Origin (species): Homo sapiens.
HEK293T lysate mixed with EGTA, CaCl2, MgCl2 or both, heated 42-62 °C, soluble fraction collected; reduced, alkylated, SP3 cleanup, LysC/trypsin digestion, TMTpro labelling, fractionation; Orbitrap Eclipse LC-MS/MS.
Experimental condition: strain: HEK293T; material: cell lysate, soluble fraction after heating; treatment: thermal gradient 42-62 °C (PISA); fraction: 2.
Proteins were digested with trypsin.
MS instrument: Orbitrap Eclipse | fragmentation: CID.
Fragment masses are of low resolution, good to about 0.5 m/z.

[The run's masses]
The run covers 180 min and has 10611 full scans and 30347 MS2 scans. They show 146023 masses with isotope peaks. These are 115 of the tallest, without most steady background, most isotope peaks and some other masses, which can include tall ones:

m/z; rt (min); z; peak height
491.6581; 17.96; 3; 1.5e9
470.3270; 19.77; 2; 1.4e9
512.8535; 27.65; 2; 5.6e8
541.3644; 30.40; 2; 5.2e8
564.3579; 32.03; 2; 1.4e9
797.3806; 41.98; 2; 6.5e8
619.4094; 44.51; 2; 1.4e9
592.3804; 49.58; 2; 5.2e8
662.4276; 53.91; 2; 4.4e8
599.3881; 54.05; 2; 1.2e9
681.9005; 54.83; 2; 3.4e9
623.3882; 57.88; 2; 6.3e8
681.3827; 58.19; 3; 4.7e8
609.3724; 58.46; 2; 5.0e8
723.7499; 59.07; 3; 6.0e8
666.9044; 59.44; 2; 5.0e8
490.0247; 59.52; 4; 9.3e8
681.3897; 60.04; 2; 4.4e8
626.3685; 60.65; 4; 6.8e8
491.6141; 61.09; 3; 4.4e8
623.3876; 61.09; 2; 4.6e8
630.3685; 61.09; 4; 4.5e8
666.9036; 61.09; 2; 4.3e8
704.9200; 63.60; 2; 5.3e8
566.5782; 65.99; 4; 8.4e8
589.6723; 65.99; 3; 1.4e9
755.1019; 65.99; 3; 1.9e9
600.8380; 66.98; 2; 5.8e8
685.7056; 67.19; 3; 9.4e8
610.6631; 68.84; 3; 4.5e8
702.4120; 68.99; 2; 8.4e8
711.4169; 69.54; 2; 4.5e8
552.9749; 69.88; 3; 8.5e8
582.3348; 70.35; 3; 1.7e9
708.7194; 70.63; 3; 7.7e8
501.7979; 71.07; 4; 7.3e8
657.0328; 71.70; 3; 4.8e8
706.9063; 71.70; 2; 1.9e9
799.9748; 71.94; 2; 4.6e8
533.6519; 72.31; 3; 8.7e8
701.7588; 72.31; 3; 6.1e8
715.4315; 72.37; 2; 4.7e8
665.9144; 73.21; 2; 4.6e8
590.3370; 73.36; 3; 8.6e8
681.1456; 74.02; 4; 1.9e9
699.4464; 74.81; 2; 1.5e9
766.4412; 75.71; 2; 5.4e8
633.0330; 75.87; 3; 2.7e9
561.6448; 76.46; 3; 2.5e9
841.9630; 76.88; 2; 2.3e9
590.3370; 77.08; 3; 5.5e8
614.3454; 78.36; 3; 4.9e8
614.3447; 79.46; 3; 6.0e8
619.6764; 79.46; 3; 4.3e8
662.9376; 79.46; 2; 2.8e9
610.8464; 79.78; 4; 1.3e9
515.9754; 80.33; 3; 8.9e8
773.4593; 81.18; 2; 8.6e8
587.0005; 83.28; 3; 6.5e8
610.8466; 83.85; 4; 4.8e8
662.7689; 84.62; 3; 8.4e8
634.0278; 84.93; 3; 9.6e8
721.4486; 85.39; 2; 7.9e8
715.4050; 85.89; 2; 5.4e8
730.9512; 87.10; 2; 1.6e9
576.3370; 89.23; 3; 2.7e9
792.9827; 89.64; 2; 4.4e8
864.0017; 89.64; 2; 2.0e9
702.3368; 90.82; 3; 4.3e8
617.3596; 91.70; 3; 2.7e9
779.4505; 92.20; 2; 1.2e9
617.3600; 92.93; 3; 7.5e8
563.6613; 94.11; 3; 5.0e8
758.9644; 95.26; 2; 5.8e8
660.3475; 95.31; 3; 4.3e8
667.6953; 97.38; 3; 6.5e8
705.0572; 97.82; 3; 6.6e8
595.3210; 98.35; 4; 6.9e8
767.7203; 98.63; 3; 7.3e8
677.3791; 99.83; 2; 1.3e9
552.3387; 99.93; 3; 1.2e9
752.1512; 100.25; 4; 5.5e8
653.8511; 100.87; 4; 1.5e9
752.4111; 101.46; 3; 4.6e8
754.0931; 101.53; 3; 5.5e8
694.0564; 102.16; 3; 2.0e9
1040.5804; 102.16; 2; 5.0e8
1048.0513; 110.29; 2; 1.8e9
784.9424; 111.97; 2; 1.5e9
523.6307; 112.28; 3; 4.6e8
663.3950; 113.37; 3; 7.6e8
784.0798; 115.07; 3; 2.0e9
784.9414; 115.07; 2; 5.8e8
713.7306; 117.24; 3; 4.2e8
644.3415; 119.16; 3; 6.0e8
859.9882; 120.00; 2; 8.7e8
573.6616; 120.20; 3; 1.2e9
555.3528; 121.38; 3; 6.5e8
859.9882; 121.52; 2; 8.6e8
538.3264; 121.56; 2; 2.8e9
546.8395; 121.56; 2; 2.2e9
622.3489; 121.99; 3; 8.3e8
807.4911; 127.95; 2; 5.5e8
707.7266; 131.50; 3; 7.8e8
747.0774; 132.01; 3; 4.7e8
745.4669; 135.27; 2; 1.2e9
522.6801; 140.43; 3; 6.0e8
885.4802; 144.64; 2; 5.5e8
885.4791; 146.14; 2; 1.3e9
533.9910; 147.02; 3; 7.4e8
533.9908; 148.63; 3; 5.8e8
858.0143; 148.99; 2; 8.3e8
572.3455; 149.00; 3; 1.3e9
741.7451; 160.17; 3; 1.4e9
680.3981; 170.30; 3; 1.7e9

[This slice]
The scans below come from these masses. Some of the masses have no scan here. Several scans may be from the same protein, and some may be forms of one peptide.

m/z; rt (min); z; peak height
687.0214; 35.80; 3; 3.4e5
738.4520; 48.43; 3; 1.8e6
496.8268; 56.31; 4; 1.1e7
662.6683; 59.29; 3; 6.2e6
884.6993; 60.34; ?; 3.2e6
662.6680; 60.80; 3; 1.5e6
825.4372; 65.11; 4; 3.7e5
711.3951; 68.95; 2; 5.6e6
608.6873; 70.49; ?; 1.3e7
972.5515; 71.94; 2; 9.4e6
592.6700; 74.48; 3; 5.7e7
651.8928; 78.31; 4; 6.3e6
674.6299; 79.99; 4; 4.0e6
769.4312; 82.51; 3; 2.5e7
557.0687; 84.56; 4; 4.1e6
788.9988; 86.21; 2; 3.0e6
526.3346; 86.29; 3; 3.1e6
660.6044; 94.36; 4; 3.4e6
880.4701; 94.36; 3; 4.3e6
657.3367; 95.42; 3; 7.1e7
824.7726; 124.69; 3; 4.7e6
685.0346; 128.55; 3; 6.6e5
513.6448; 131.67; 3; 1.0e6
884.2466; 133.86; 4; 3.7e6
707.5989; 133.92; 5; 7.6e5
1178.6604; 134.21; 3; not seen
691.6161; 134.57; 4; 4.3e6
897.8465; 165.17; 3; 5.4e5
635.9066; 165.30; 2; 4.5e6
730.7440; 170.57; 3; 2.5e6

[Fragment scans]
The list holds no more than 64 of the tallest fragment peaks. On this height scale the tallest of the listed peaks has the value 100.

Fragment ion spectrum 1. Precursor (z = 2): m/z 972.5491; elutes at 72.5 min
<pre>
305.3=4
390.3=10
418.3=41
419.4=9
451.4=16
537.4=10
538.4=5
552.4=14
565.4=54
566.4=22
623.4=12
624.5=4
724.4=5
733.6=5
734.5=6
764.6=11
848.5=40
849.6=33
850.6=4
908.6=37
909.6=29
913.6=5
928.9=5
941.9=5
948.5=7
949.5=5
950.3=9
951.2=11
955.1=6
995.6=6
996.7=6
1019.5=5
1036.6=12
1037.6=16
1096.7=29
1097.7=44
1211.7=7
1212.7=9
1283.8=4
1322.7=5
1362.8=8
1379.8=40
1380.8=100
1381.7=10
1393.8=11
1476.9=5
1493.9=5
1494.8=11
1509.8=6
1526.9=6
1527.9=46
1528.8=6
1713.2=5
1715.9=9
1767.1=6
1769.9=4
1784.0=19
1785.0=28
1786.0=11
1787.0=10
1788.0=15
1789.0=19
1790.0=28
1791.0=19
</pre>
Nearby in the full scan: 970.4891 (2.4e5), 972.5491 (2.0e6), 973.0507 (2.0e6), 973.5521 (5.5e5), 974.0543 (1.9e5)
Assignments: b2 (565.4) | b1 (418.3) | y11 (1379.8) | b5 (848.5) | y6 (908.6) | y8 (1096.7) | b2 isotope (566.4) | y1 (451.4) | y2 (552.4) | y3 (623.4) | b7 (1036.6) | a2 (537.4) | a1 (390.3) | b1 isotope (419.4) | y11-NH3 (1362.8) | y9 (1211.7) | y7 (995.6) | y12-NH3 (1509.8) | y12 (1526.9) | b4 (733.6) | y4 (724.4) | b12 (1493.9) | b7-NH3 (1019.5) | y3 isotope (624.5)
Possible sequences:
#1 (+304.21)-LFPADTSPSTATK(+304.21) - confident, 99%

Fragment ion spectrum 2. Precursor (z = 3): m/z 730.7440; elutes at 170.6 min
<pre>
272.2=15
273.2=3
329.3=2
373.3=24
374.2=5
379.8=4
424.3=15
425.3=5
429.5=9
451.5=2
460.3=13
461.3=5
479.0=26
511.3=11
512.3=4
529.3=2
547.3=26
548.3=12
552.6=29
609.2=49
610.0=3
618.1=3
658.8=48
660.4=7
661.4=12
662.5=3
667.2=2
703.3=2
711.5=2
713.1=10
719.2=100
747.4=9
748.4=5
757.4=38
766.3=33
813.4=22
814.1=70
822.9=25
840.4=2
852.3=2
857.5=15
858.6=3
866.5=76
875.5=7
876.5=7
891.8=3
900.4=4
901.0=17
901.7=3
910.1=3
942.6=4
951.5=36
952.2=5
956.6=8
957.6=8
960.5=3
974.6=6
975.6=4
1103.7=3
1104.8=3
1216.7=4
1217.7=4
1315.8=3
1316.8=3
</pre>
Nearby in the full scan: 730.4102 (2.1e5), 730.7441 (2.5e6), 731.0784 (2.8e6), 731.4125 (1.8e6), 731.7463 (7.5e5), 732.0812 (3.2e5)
Assignments: b9++ (609.2) | b10++ (658.8) | b12++ (766.3) | b8++ (552.6) | y9-H2O++ or b7++ (479.0) | y5 or b3 (547.3) | y15++ or b13++ (822.9) | y3 (373.3) | b13-H2O++ or y15-H2O++ (813.4) | y2 (272.2) | b6 (857.5) | y4 (460.3) | b4 (661.4) | y7 (747.4) | b7 (956.6) | y6 (660.4) | y8 (875.5) | y9 (974.6) | y4 isotope (461.3) | y7 isotope (748.4) | y9 isotope (975.6) | b9 (1216.7) | b8 (1103.7) | b4 isotope (662.5) | y11++ (618.1) | b6 isotope (858.6) | b10 (1315.8)
Possible sequences:
#1 (+304.21)-NAGNPVVFIVQSLSSTPR - confident, 99%

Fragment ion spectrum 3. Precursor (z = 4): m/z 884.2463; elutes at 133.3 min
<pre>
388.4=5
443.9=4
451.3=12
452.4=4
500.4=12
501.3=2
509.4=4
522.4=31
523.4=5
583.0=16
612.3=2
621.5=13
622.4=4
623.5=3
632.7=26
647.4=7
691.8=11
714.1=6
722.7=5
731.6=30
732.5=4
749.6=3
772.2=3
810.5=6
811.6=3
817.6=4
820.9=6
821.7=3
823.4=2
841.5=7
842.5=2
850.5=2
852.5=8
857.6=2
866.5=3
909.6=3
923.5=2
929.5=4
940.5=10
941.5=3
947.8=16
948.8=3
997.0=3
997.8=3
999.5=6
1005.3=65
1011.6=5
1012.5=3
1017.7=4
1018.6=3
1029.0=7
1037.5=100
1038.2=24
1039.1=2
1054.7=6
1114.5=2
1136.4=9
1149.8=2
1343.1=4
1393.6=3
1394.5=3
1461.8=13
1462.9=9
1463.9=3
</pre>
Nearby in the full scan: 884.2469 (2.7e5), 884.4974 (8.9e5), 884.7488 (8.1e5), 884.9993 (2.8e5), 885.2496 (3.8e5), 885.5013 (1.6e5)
Assignments: b14++ (1037.5) | y2 (522.4) | y11++ or y4-H2O (731.6) | y12++ (947.8) | b9++ (583.0) | y3 (621.5) | y11 (1461.8) | y1 (451.3) | y11 isotope (1462.9) | y15++ (1136.4) | y14++ (1054.7) | y2 isotope (523.4) | b8 (1017.7) | y3 isotope (622.4) | b6 (817.6) | y1 isotope (452.4) | y13++ (997.0) | y4 (749.6) | b8 isotope (1018.6) | y5 (850.5) | b17++ (1149.8)
Possible sequences:
#1 (+304.21)-ATGSPVSIFVYDVK(+304.21)PGAEEQTQVAK(+304.21) - confident, 99%

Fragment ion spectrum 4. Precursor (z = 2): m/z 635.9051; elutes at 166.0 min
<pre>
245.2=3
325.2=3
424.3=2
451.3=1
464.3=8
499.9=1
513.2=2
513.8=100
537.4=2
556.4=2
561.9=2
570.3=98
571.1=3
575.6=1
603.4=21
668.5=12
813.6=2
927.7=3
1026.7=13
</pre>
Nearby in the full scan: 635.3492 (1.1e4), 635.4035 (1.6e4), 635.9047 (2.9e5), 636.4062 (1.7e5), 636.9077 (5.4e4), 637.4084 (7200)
Assignments: b3 (603.4) | b7 (1026.7) | y6 (668.5) | b6 (927.7) | y2 (245.2) | b5 (813.6)
Possible sequences:
#1 (+304.21)-NLAPLNVIL - confident, 99%

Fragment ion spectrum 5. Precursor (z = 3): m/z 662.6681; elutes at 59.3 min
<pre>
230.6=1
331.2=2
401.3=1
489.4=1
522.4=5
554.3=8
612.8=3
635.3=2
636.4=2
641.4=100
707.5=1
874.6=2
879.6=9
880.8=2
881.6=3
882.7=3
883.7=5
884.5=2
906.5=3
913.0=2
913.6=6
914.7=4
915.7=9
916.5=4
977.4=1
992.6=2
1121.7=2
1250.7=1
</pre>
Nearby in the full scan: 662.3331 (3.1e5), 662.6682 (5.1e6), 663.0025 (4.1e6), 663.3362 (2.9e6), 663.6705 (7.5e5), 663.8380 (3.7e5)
Assignments: b6 (879.6) | y8++ (554.3) | b13++ (906.5) | b3 (636.4) | y2 (331.2) | b8 (1121.7) | b7 (992.6) | b2 (489.4) | b9 (1250.7) | b4 (707.5)
Possible sequences:
#1 (+304.21)-ALFAGDIEEM(+15.99)EERR - fairly confident, 90%

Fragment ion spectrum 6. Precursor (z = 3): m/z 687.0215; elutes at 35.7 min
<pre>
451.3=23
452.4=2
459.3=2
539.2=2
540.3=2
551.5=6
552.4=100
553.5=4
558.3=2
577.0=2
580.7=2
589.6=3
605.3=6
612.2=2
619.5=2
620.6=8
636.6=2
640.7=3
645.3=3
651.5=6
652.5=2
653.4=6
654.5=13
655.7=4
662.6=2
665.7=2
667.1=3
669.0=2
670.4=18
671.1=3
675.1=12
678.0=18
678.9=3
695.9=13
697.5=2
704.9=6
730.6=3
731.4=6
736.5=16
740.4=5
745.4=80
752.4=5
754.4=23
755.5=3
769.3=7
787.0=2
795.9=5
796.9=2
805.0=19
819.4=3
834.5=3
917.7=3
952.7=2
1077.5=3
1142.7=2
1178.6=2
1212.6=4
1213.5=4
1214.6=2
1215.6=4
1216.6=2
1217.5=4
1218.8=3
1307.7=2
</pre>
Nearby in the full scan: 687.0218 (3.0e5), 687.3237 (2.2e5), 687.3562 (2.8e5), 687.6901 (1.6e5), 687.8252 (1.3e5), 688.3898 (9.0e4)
Assignments: y2 (552.4) | b12-H2O++ (745.4) | y1 (451.3) | b12++ (754.4) | b13++ (805.0) | b10++ (654.5) | b11-H2O++ (695.9) | b11++ (704.9) | y3 (651.5) | y4 (752.4) | y2 isotope (553.5) | b6 (819.4) | b8 (1077.5) | b10 (1307.7) | y1 isotope (452.4) | y3 isotope (652.5) | b9 (1178.6)
Possible sequences:
#1 QERYEIEETETVTK(+304.21) - confident, 99%

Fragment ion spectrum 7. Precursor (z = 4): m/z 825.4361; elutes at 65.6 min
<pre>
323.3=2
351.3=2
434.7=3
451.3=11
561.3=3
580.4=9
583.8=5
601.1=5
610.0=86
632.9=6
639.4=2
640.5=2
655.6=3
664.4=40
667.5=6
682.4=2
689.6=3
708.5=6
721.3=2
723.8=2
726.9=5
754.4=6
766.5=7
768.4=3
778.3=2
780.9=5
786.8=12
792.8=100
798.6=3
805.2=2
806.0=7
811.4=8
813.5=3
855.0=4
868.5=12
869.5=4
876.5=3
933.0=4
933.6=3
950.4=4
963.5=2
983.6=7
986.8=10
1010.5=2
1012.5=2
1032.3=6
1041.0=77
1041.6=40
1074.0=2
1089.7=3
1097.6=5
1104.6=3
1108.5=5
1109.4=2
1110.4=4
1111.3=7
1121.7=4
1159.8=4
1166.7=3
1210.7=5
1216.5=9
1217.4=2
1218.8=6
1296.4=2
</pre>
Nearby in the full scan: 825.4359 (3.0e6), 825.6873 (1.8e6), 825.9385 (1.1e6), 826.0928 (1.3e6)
Assignments: y8++ (610.0) | b14++ (1041.0) | b7++ (664.4) | y4 (868.5) | y1 (451.3) | y15++ (986.8) | b18++ (1216.5) | y2 (580.4) | b13++ (983.6) | y8 (1218.8) | y3 (708.5) | y4 isotope (869.5) | y7 (1121.7) | b17++ (1166.7) | y4++ (434.7) | y7++ (561.3) | b11++ (876.5) | b15++ (1089.7) | b4 (721.3)
Possible sequences:
#1 (+304.21)-VDSDSSK(+304.21)PPETLTDPPGVC(+57.02)QEK(+304.21) - confident, 99%

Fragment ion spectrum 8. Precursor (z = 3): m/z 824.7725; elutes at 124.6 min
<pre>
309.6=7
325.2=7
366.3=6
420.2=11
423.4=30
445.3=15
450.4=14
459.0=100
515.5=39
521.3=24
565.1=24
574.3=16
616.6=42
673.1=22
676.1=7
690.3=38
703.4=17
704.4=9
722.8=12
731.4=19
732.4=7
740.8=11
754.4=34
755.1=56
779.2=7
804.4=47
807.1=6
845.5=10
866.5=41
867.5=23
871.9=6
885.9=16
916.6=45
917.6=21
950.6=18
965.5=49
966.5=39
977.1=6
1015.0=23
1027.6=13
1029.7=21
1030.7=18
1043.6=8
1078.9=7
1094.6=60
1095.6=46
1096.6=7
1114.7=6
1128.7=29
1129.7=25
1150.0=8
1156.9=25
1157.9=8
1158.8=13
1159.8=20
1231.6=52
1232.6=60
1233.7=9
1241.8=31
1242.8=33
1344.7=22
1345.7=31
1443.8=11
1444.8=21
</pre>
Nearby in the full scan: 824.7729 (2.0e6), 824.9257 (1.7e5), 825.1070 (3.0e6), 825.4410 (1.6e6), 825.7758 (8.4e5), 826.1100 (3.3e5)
Assignments: b6++ (459.0) | y10 (1094.6) | y11 (1231.6) | y9 (965.5) | b12++ (804.4) | y10 isotope (1095.6) | b6 (916.6) | y11++ (616.6) | y8 (866.5) | b7++ (515.5) | y9 isotope (966.5) | b10++ (690.3) | b11++ (754.4) | b9 (1241.8) | b5++ (423.4) | b8 (1128.7) | b8 isotope (1129.7) | b2 (521.3) | b8++ (565.1) | y8 isotope (867.5) | b15++ (1015.0) | y12 (1344.7) | y12++ (673.1) | b7 (1029.7) | b6 isotope (917.6) | b4 (731.4) | y7 (703.4) | y6 (574.3) | b13++ (885.9) | y5 (445.3) | y13++ (722.8) | y13 (1443.8) | b1 (420.2) | b5 (845.5) | y7 isotope (704.4) | b19++ (1150.0) | b4 isotope (732.4) | b17++ (1078.9) | y14++ (779.2) | b4++ (366.3) | y16++ (871.9)
Possible sequences:
#1 (+304.21)-DTPLNAIVIHEVYEEGAAAR - confident, 99%

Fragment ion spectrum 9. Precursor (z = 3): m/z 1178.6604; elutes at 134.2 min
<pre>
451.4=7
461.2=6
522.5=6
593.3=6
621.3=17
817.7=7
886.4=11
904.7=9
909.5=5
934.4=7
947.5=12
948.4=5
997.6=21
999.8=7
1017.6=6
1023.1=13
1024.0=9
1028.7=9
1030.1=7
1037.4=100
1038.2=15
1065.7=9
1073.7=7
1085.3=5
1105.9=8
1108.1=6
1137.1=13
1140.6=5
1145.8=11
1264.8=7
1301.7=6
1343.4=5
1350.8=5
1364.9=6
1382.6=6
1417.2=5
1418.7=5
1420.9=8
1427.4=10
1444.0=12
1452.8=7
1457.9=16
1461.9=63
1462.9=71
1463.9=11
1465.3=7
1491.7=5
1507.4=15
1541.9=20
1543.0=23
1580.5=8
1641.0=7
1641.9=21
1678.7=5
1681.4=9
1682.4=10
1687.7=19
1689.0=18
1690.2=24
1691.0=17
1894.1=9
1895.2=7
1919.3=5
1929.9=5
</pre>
The same neutral mass as scan 3, in a different charge state. The peaks in common include scan 3's b6, b8, b14++, y1, y2, y11 and y12++.
Assignments: b14++ (1037.4) | y11 isotope (1462.9) | y11 (1461.9) | y13++ (997.6) | b12 (1541.9) | b4 or y3 (621.3) | y12++ (947.5) | b7-H2O (886.4) | b7 (904.7) | y12 (1894.1) | b13 (1641.0) | b6 (817.7) | y12 isotope (1895.2) | y1 (451.4) | y2 (522.5) | y10 (1364.9) | a4 (593.3) | b8 (1017.6)
Possible sequences:
#1 (+304.21)-ATGSPVSIFVYDVK(+304.21)PGAEEQTQVAK(+304.21) - fairly confident, 90%

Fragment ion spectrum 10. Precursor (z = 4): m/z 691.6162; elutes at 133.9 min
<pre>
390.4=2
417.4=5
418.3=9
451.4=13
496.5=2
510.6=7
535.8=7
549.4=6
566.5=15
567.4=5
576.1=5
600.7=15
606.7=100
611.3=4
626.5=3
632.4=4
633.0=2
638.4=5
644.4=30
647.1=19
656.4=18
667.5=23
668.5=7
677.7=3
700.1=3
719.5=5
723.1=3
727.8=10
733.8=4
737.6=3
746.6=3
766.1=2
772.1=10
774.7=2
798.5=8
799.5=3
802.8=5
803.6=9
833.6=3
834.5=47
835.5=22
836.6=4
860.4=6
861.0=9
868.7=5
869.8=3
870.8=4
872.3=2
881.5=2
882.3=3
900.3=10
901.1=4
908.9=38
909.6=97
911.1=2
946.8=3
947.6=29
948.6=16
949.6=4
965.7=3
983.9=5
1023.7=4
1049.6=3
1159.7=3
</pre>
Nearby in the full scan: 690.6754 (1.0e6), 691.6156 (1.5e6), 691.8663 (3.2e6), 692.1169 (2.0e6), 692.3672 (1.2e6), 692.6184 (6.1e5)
Assignments: y14+++ (606.7) | b5 (834.5) | y14++ (908.9) | y15+++ (644.4) | b6 (947.6) | y3 (667.5) | b5 isotope (835.5) | b16+++ (656.4) | b6 isotope (948.6) | y2 (566.5) | y1 (451.4) | b19+++ (772.1) | b1 (418.3) | y4 (798.5) | y3 isotope (668.5) | y2 isotope (567.4) | b4 (719.5) | y4 isotope (799.5) | y15++ (965.7) | b8 (1159.7) | y11++ (774.7) | b14++ (881.5) | a1 (390.4)
Possible sequences:
#1 (+304.21)-IMGLDLPDGGHLTHGFMTDK(+304.21) - confident, 99%

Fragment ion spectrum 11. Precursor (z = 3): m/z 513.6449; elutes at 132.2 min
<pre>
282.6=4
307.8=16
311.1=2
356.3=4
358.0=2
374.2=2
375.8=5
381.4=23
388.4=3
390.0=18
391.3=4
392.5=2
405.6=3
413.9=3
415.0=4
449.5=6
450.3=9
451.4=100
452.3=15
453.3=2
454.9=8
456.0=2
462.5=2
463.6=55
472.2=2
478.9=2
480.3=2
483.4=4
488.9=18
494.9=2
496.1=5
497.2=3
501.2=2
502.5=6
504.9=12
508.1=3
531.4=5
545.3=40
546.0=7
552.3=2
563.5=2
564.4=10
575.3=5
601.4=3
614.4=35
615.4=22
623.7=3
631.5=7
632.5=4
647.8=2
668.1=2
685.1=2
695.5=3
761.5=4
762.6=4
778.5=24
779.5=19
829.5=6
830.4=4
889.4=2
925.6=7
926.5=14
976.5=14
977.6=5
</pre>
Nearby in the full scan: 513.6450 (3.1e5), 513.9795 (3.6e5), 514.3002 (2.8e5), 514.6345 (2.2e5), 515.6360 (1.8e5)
Assignments: y1 (451.4) | b6++ (463.6) | b7++ (545.3) | y2 (614.4) | b5 (778.5) | b5++ (390.0) | y1 isotope (452.3) | y4++ (454.9) | b6 (925.6) | b4 (631.5) | y5++ (483.4) | y3 (761.5) | b4 isotope (632.5)
Possible sequences:
#1 (+304.21)-VGLGFFYK(+304.21) - fairly confident, 95%

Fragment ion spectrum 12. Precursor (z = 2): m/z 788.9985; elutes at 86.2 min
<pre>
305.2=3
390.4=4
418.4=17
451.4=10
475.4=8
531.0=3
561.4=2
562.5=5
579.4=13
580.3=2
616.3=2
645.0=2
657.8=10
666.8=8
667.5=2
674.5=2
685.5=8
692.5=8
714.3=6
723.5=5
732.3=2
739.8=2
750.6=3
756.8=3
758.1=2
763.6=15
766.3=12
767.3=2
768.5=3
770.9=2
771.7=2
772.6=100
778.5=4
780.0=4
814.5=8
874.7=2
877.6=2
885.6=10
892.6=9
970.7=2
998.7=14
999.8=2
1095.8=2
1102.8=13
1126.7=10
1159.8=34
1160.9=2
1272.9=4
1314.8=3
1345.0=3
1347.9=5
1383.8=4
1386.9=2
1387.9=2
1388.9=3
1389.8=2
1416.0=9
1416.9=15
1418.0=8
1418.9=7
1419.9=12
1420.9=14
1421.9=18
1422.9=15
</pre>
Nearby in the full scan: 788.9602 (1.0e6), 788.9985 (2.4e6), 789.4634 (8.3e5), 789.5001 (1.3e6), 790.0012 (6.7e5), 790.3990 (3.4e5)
Assignments: y8 (1159.8) | b1 (418.4) | y4 (763.6) | b7 (998.7) | y2 (579.4) | y7 (1102.8) | y1 (451.4) | b8 (1126.7) | b6 (885.6) | y5 (892.6) | y3 (692.5) | b5 (814.5) | b2 (475.4) | b4 (685.5) | y2-NH3 (562.5) | p-H2O++ (780.0) | a1 (390.4) | y8 isotope (1160.9) | y3-H2O (674.5) | y2 isotope (580.3) | b4-H2O (667.5) | y2-H2O (561.4) | b7 isotope (999.8) | y5-H2O (874.7)
Possible sequences:
#1 (+304.21)-LGPIEAIQK(+304.21) - confident, 99%

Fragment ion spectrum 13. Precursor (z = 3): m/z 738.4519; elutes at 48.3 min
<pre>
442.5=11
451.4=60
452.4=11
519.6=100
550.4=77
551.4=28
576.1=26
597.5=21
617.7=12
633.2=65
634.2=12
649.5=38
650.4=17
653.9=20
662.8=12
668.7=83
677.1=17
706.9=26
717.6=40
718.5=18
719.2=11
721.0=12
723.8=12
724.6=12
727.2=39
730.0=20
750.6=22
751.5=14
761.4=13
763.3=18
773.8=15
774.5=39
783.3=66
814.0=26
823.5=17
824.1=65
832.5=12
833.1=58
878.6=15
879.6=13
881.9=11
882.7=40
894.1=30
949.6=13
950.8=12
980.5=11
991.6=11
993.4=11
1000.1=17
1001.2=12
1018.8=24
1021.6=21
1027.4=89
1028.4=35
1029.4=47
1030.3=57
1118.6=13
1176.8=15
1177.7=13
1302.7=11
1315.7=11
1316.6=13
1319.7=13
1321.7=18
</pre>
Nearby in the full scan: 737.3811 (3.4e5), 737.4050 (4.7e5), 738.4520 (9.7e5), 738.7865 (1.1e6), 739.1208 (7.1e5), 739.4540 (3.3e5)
Assignments: b4++ (519.6) | b7++ (668.7) | y2 (550.4) | b9++ (783.3) | b6++ (633.2) | y1 (451.4) | y3 (649.5) | y2 isotope (551.4) | b5++ (576.1) | y4 (750.6) | a2 or b10-H2O++ (823.5) | y3 isotope (650.4) | y8 (1176.8) | y5 (878.6) | y4 isotope (751.5) | y6 (949.6) | y8 isotope (1177.7) | b10++ (832.5) | y1 isotope (452.4) | b11++ (881.9)
Possible sequences:
#1 (+304.21)-K(+304.21)NADLNAQTVVK(+304.21) - confident, 99%

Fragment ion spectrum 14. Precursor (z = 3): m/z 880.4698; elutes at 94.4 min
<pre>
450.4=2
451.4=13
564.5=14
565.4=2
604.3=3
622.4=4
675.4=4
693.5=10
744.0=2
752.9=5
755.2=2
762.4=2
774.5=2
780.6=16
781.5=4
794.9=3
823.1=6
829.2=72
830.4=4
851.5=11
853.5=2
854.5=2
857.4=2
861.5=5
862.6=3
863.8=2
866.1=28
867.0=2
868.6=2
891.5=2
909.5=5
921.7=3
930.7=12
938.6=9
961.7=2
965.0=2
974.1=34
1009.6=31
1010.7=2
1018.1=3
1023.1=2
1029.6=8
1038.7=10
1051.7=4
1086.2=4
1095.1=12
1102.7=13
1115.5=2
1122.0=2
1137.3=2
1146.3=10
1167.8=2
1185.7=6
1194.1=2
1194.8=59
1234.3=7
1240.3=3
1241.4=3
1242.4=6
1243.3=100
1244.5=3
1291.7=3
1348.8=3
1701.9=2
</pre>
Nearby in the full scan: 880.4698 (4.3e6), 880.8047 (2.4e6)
Assignments: y20++ (1243.3) | y20+++ (829.2) | y19++ (1194.8) | y15++ or b19++ (974.1) | y16++ (1009.6) | y13++ (866.1) | y4 (780.6) | y2 (564.5) | y17++ (1102.7) | y1 (451.4) | b18++ or y14++ (930.7) | b21++ (1095.1) | y5 or b16++ (851.5) | y3 or b7 (693.5) | y18++ (1146.3) | b20++ (1038.7) | y6 (938.6) | b20-H2O++ (1029.6) | y20-H2O++ (1234.3) | y19-H2O++ (1185.7) | y11++ (752.9) | b9 (909.5) | y4 isotope (781.5) | b6 (622.4) | b21-H2O++ (1086.2) | y7 (1051.7) | b15++ (794.9) | b12 (1291.7) | b6-H2O (604.3) | y10 (1348.8) | b8-H2O (762.4) | y2 isotope (565.4) | b16 (1701.9)
Possible sequences:
#1 GPPPSWASEPERPSILSASELK(+304.21) - confident, 99%

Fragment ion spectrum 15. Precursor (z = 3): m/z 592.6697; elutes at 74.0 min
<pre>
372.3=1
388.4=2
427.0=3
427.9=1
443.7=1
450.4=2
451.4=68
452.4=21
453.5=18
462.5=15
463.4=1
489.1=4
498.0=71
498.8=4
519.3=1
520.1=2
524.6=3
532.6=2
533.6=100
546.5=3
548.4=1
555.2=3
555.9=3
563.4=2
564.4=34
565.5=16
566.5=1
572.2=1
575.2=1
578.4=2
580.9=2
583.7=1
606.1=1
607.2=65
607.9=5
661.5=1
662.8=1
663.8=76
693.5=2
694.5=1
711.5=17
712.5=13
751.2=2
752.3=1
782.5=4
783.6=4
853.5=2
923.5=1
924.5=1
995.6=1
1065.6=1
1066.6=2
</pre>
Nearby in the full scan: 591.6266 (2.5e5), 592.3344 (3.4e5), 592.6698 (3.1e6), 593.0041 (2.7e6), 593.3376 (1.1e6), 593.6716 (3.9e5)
Assignments: b9++ (533.6) | b11++ (663.8) | b8++ (498.0) | y1 (451.4) | b10++ (607.2) | y2 (564.4) | y1 isotope (452.4) | y3 (711.5) | y2 isotope (565.5) | b7++ (462.5) | y4 (782.5) | b6++ (427.0) | y2-H2O (546.5)
Possible sequences:
#1 (+304.21)-SAGAC(+57.02)TAAAFLK(+304.21) - confident, 99%

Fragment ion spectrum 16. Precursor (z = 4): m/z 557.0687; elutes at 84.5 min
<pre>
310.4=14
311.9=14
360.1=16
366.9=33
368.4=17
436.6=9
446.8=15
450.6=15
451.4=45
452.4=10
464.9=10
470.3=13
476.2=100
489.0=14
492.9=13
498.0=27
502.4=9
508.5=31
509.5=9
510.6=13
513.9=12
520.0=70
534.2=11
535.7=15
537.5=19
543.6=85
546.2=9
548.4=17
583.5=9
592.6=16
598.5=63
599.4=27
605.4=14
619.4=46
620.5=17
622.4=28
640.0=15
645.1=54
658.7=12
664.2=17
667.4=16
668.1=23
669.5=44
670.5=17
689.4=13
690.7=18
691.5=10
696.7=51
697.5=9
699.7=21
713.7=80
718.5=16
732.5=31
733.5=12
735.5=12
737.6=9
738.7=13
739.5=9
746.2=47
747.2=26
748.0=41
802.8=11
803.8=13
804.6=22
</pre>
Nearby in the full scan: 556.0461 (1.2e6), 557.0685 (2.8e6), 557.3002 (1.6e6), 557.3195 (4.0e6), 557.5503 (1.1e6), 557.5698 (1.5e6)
Assignments: b10++ (696.7) | b11++ (746.2) | b3 (619.4) | y1 (451.4) | b4 (732.5) | y2 (508.5) | y3 (622.4) | b3 isotope (620.5) | y4-NH3 (718.5) | y10++ (667.4) | b9++ (640.0) | y3-NH3 (605.4) | y4 (735.5) | b4 isotope (733.5) | y1 isotope (452.4) | y2 isotope (509.5) | b2-H2O (502.4)
Possible sequences:
#1 (+304.21)-QSVLC(+57.02)GSQNIVLNGK(+304.21) - confident, 99%

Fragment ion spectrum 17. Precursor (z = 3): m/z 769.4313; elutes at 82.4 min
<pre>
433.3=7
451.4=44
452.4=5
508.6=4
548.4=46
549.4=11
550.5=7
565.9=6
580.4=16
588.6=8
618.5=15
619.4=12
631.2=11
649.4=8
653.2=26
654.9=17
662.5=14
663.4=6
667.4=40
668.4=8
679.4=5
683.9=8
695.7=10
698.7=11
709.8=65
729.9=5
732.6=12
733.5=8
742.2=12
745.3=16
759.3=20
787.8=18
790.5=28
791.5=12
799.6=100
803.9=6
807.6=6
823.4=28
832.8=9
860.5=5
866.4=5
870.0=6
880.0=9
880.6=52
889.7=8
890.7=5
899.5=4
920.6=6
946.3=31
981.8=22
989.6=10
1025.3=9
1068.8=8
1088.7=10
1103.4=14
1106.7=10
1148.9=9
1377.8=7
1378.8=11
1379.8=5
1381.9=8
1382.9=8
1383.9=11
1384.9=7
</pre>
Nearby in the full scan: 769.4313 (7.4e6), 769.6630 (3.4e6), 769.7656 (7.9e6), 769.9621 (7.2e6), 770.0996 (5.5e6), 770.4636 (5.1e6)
Assignments: b9++ (709.8) | y2 (548.4) | y1 (451.4) | b12++ (823.4) | y5 (790.5) | b8++ (653.2) | b10++ (759.3) | b3 (618.5) | y3 (662.5) | y5 isotope (791.5) | y2 isotope (549.4) | b13++ (880.0) | b7++ (588.6) | y6 (889.7) | y1-H2O (433.3) | y3 isotope (663.4) | y1 isotope (452.4) | y6 isotope (890.7) | b6++ (508.6)
Possible sequences:
#1 (+304.21)-TLVPHYC(+57.02)ELVGANPK(+304.21) - confident, 99%

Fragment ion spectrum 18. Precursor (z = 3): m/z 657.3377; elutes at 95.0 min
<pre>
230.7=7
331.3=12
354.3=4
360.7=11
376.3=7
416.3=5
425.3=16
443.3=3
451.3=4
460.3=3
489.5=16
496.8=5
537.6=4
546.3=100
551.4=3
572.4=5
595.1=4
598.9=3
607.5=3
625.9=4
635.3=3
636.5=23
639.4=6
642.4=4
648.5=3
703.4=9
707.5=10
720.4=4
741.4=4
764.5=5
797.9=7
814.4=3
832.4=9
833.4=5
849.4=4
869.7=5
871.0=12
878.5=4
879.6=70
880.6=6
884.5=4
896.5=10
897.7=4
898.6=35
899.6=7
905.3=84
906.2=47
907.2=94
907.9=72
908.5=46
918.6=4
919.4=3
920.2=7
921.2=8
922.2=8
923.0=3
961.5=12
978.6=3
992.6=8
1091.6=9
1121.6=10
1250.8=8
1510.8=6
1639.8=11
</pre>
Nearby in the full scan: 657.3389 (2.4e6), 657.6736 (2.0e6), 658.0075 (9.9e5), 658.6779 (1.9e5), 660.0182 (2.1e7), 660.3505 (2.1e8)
Relative to scan 5, the neutral mass is about 15.99 Da lighter. Recurring here: scan 5's b2, b3, b4, b6, b7, b8, b9 and y2. Moved by the same mass, divided by the ion's charge: that scan's b13++ to 898.6, y8++ to 546.3.
Assignments: y8++ (546.3) | b6 (879.6) | b13++ (898.6) | b3 (636.5) | b2 (489.5) | y6++ (425.3) | y2 (331.3) | y7-NH3 (961.5) | b12 (1639.8) | y5++ (360.7) | b8 (1121.6) | b4 (707.5) | y5-NH3 (703.4) | y6-NH3 (832.4) | y8 (1091.6) | b7 (992.6) | b9 (1250.8) | b1 (376.3) | y13++ (797.9) | y3++ (230.7) | b11 (1510.8) | b6 isotope (880.6) | y4-NH3 (572.4) | y6-NH3 isotope (833.4) | b7++ (496.8) | b5 (764.5) | y6 (849.4) | y5 (720.4) | y12++ (741.4) | b9++ (625.9) | y3-NH3 (443.3) | y3 (460.3) | y7 (978.6)
Possible sequences:
#1 (+304.21)-ALFAGDIEEMEERR - confident, 99%

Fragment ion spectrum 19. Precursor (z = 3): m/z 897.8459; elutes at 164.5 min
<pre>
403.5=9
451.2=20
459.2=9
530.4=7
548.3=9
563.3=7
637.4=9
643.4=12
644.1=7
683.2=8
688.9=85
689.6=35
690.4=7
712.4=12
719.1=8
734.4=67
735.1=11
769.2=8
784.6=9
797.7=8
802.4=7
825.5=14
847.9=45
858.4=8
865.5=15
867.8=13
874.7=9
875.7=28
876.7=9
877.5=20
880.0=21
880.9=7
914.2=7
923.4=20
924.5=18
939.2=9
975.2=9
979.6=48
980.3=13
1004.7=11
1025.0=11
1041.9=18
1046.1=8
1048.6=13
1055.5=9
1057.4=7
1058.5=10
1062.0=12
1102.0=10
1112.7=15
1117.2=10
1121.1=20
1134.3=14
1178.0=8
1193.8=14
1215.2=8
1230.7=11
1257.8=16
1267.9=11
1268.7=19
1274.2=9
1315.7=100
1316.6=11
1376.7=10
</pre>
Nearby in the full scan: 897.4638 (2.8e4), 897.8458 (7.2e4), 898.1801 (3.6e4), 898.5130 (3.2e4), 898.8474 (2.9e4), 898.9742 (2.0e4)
Assignments: b8 (1315.7) | y7++ (688.9) | y4 (734.4) | b11++ (979.6) | y10-H2O++ (875.7) | y1 (451.2) | b14++ (1121.1) | b4 (825.5) | b3 (712.4) | b8 isotope (1316.6) | y3 (637.4) | y13-H2O++ (1046.1) | y2-NH3 (563.3) | b10-H2O++ (914.2)
Possible sequences:
#1 (+304.21)-MFEIVFEDPK(+304.21)IPGEK(+304.21) - fairly confident, 95%

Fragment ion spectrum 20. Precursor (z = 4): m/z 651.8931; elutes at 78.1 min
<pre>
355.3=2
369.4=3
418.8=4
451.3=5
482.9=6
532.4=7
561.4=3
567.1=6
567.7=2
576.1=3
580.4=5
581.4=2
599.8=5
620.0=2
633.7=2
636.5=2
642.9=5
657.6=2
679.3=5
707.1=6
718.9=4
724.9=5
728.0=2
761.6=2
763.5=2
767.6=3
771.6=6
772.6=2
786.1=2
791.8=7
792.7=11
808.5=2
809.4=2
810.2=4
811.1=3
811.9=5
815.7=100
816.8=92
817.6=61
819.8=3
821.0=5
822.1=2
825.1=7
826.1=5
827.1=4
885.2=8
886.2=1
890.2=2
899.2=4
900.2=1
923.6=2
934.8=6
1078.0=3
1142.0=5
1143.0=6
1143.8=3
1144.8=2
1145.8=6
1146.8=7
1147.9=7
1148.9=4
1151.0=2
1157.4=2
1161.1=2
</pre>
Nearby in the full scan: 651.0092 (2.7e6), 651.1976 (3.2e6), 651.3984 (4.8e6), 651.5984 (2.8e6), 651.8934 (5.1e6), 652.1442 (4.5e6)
Assignments: y12++ (885.2) | y13++ (934.8) | y10++ (771.6) | b7++ (707.1) | y1 (451.3) | y2 (580.4) | y11++ (821.0) | y3 (679.3) | b10++ (899.2) | y5 (923.6) | y2 isotope (581.4)
Possible sequences:
#1 (+304.21)-K(+304.21)VQVSYVIRDEVEK(+304.21) - confident, 99%

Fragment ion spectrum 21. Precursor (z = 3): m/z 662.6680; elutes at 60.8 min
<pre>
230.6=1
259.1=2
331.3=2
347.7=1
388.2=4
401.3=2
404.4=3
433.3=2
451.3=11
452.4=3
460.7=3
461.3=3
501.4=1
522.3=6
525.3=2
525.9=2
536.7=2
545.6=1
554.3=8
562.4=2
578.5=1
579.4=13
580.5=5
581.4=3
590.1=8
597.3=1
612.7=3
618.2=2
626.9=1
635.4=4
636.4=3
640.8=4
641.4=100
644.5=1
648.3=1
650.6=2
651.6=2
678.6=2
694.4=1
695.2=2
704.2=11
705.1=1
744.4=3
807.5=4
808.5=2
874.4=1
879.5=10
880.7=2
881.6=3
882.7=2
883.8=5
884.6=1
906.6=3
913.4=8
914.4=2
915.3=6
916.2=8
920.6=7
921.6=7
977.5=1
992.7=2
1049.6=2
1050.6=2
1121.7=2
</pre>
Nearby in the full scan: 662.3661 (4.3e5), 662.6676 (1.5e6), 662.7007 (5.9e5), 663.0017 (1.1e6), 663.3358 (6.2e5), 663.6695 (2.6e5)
Same precursor as scan 5, but 2 min later. The peaks in common include that scan's b6, b13++, y2 and y8++.
Assignments: y11+++ (451.3) | b6 (879.5) | y8++ (554.3) | b13++ (906.6) | a2 (461.3) | y2 (331.3) | b6 isotope (880.7)
Possible sequences:
#1 (+304.21)-ALFAGDIEEM(+15.99)EERR - fairly confident, 90%

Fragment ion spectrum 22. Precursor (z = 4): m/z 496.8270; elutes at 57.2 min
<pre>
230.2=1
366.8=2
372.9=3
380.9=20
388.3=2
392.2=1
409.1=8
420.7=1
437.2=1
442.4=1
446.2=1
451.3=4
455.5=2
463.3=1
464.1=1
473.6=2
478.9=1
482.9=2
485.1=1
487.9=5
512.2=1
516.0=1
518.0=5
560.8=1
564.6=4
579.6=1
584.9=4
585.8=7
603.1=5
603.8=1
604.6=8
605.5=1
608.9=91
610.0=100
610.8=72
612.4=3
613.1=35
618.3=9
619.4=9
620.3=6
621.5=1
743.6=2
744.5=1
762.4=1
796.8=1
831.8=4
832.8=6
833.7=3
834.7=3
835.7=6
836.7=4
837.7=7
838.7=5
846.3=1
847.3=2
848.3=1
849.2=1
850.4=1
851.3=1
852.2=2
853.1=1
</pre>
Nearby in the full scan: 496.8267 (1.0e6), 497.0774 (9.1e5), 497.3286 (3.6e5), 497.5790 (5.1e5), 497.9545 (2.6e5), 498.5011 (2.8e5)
Assignments: y5++ (613.1) | b4++ (380.9) | y5+++ (409.1) | y4++ (564.6) | y1 (451.3)
Possible sequences:
#1 (+304.21)-SVIRPPFK(+304.21)K(+304.21) - fairly confident, 90%

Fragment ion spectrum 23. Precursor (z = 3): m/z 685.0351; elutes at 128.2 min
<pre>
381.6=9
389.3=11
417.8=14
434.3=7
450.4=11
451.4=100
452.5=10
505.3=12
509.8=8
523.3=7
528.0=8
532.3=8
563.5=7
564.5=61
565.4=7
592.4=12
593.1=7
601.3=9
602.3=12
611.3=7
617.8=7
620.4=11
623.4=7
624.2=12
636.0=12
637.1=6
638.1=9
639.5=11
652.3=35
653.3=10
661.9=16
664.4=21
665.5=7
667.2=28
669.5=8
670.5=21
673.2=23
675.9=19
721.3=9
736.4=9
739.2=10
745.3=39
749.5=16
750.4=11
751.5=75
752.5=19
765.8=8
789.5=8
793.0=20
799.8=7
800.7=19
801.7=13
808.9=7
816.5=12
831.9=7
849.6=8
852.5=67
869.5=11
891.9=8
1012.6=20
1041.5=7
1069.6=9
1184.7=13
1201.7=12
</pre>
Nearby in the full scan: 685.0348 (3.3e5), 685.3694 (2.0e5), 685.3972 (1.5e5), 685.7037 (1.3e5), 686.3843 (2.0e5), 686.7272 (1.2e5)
Assignments: y1 (451.4) | b4 (751.5) | b5 (852.5) | y2 (564.5) | b10++ (745.3) | y8++ (652.3) | b6 (1012.6) | b11-H2O++ (793.0) | b4 isotope (752.5) | b8 (1184.7) | b2 (505.3) | y7 (1201.7) | y4 (869.5) | y1 isotope (452.5) | y7++ (601.3) | b10-H2O++ (736.4) | b7 (1069.6) | y6 (1041.5) | y2 isotope (565.4) | y1-NH3 (434.3)
Possible sequences:
#1 (+304.21)-SIFVTC(+57.02)GDW(+3.99)DLK(+304.21) - fairly confident, 85%
#2 anything else - doubtful, 15%

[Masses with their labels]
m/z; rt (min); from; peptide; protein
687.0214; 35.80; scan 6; QERYEIEETETVTK(+304.21); CALD1
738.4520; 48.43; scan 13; (+304.21)-K(+304.21)NADLNAQTVVK(+304.21); PRRC2C
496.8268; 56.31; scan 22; (+304.21)-SVIRPPFK(+304.21)K(+304.21); DCTN5
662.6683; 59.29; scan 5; (+304.21)-ALFAGDIEEM(+15.99)EERR; ELAC2
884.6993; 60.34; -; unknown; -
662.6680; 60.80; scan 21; (+304.21)-ALFAGDIEEM(+15.99)EERR; ELAC2
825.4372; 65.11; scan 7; (+304.21)-VDSDSSK(+304.21)PPETLTDPPGVC(+57.02)QEK(+304.21); PRRC2C
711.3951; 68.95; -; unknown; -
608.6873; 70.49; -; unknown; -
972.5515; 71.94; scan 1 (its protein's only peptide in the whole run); (+304.21)-LFPADTSPSTATK(+304.21); ZCCHC8 (rests on one peptide)
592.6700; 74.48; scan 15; (+304.21)-SAGAC(+57.02)TAAAFLK(+304.21); LAP3
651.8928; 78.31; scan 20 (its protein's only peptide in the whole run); (+304.21)-K(+304.21)VQVSYVIRDEVEK(+304.21); WDR48 (rests on one peptide)
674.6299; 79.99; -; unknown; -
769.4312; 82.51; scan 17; (+304.21)-TLVPHYC(+57.02)ELVGANPK(+304.21); SCYL1
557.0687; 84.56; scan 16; (+304.21)-QSVLC(+57.02)GSQNIVLNGK(+304.21); DCTN5
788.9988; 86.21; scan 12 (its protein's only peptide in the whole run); (+304.21)-LGPIEAIQK(+304.21); MAP3K4 (rests on one peptide)
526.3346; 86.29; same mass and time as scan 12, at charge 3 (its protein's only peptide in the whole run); (+304.21)-LGPIEAIQK(+304.21); MAP3K4 (rests on one peptide)
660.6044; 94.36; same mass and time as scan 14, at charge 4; GPPPSWASEPERPSILSASELK(+304.21); PRRC2C
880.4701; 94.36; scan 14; GPPPSWASEPERPSILSASELK(+304.21); PRRC2C
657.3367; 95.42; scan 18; (+304.21)-ALFAGDIEEMEERR; ELAC2
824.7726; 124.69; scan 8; (+304.21)-DTPLNAIVIHEVYEEGAAAR; PATJ
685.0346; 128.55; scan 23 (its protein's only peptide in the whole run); (+304.21)-SIFVTC(+57.02)GDW(+3.99)DLK(+304.21); ERI3 (rests on one peptide)
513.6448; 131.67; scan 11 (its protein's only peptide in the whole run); (+304.21)-VGLGFFYK(+304.21); CAMSAP3 (rests on one peptide)
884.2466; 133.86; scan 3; (+304.21)-ATGSPVSIFVYDVK(+304.21)PGAEEQTQVAK(+304.21); SCYL1
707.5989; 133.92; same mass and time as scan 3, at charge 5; (+304.21)-ATGSPVSIFVYDVK(+304.21)PGAEEQTQVAK(+304.21); SCYL1
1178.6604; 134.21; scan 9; (+304.21)-ATGSPVSIFVYDVK(+304.21)PGAEEQTQVAK(+304.21); SCYL1
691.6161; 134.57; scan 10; (+304.21)-IMGLDLPDGGHLTHGFMTDK(+304.21); SHMT1
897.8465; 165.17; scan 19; (+304.21)-MFEIVFEDPK(+304.21)IPGEK(+304.21); EPRS1
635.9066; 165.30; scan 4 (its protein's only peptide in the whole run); (+304.21)-NLAPLNVIL; URI1 (rests on one peptide)
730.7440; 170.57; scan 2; (+304.21)-NAGNPVVFIVQSLSSTPR; PATJ

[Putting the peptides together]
- Scans 2 and 8: 2 peptides of InaD-like protein (PATJ, Q8NI35). These scans cover residues 1147-1164 and 1456-1475 of its 1801 residues.
- Scans 3, 9 and 17: 2 peptides of N-terminal kinase-like protein (SCYL1, Q96KG9). These scans cover residues 38-62 and 235-249 of its 808 residues.
- Scans 7, 13 and 14: 3 peptides of Protein PRRC2C (PRRC2C, Q9Y520). These scans cover residues 282-303, 1515-1526 and 2842-2863 of its 2896 residues.
- Scans 16 and 22: 2 peptides of Dynactin subunit 5 (DCTN5, Q9BTE1). These scans cover residues 25-39 and 67-75 of its 182 residues.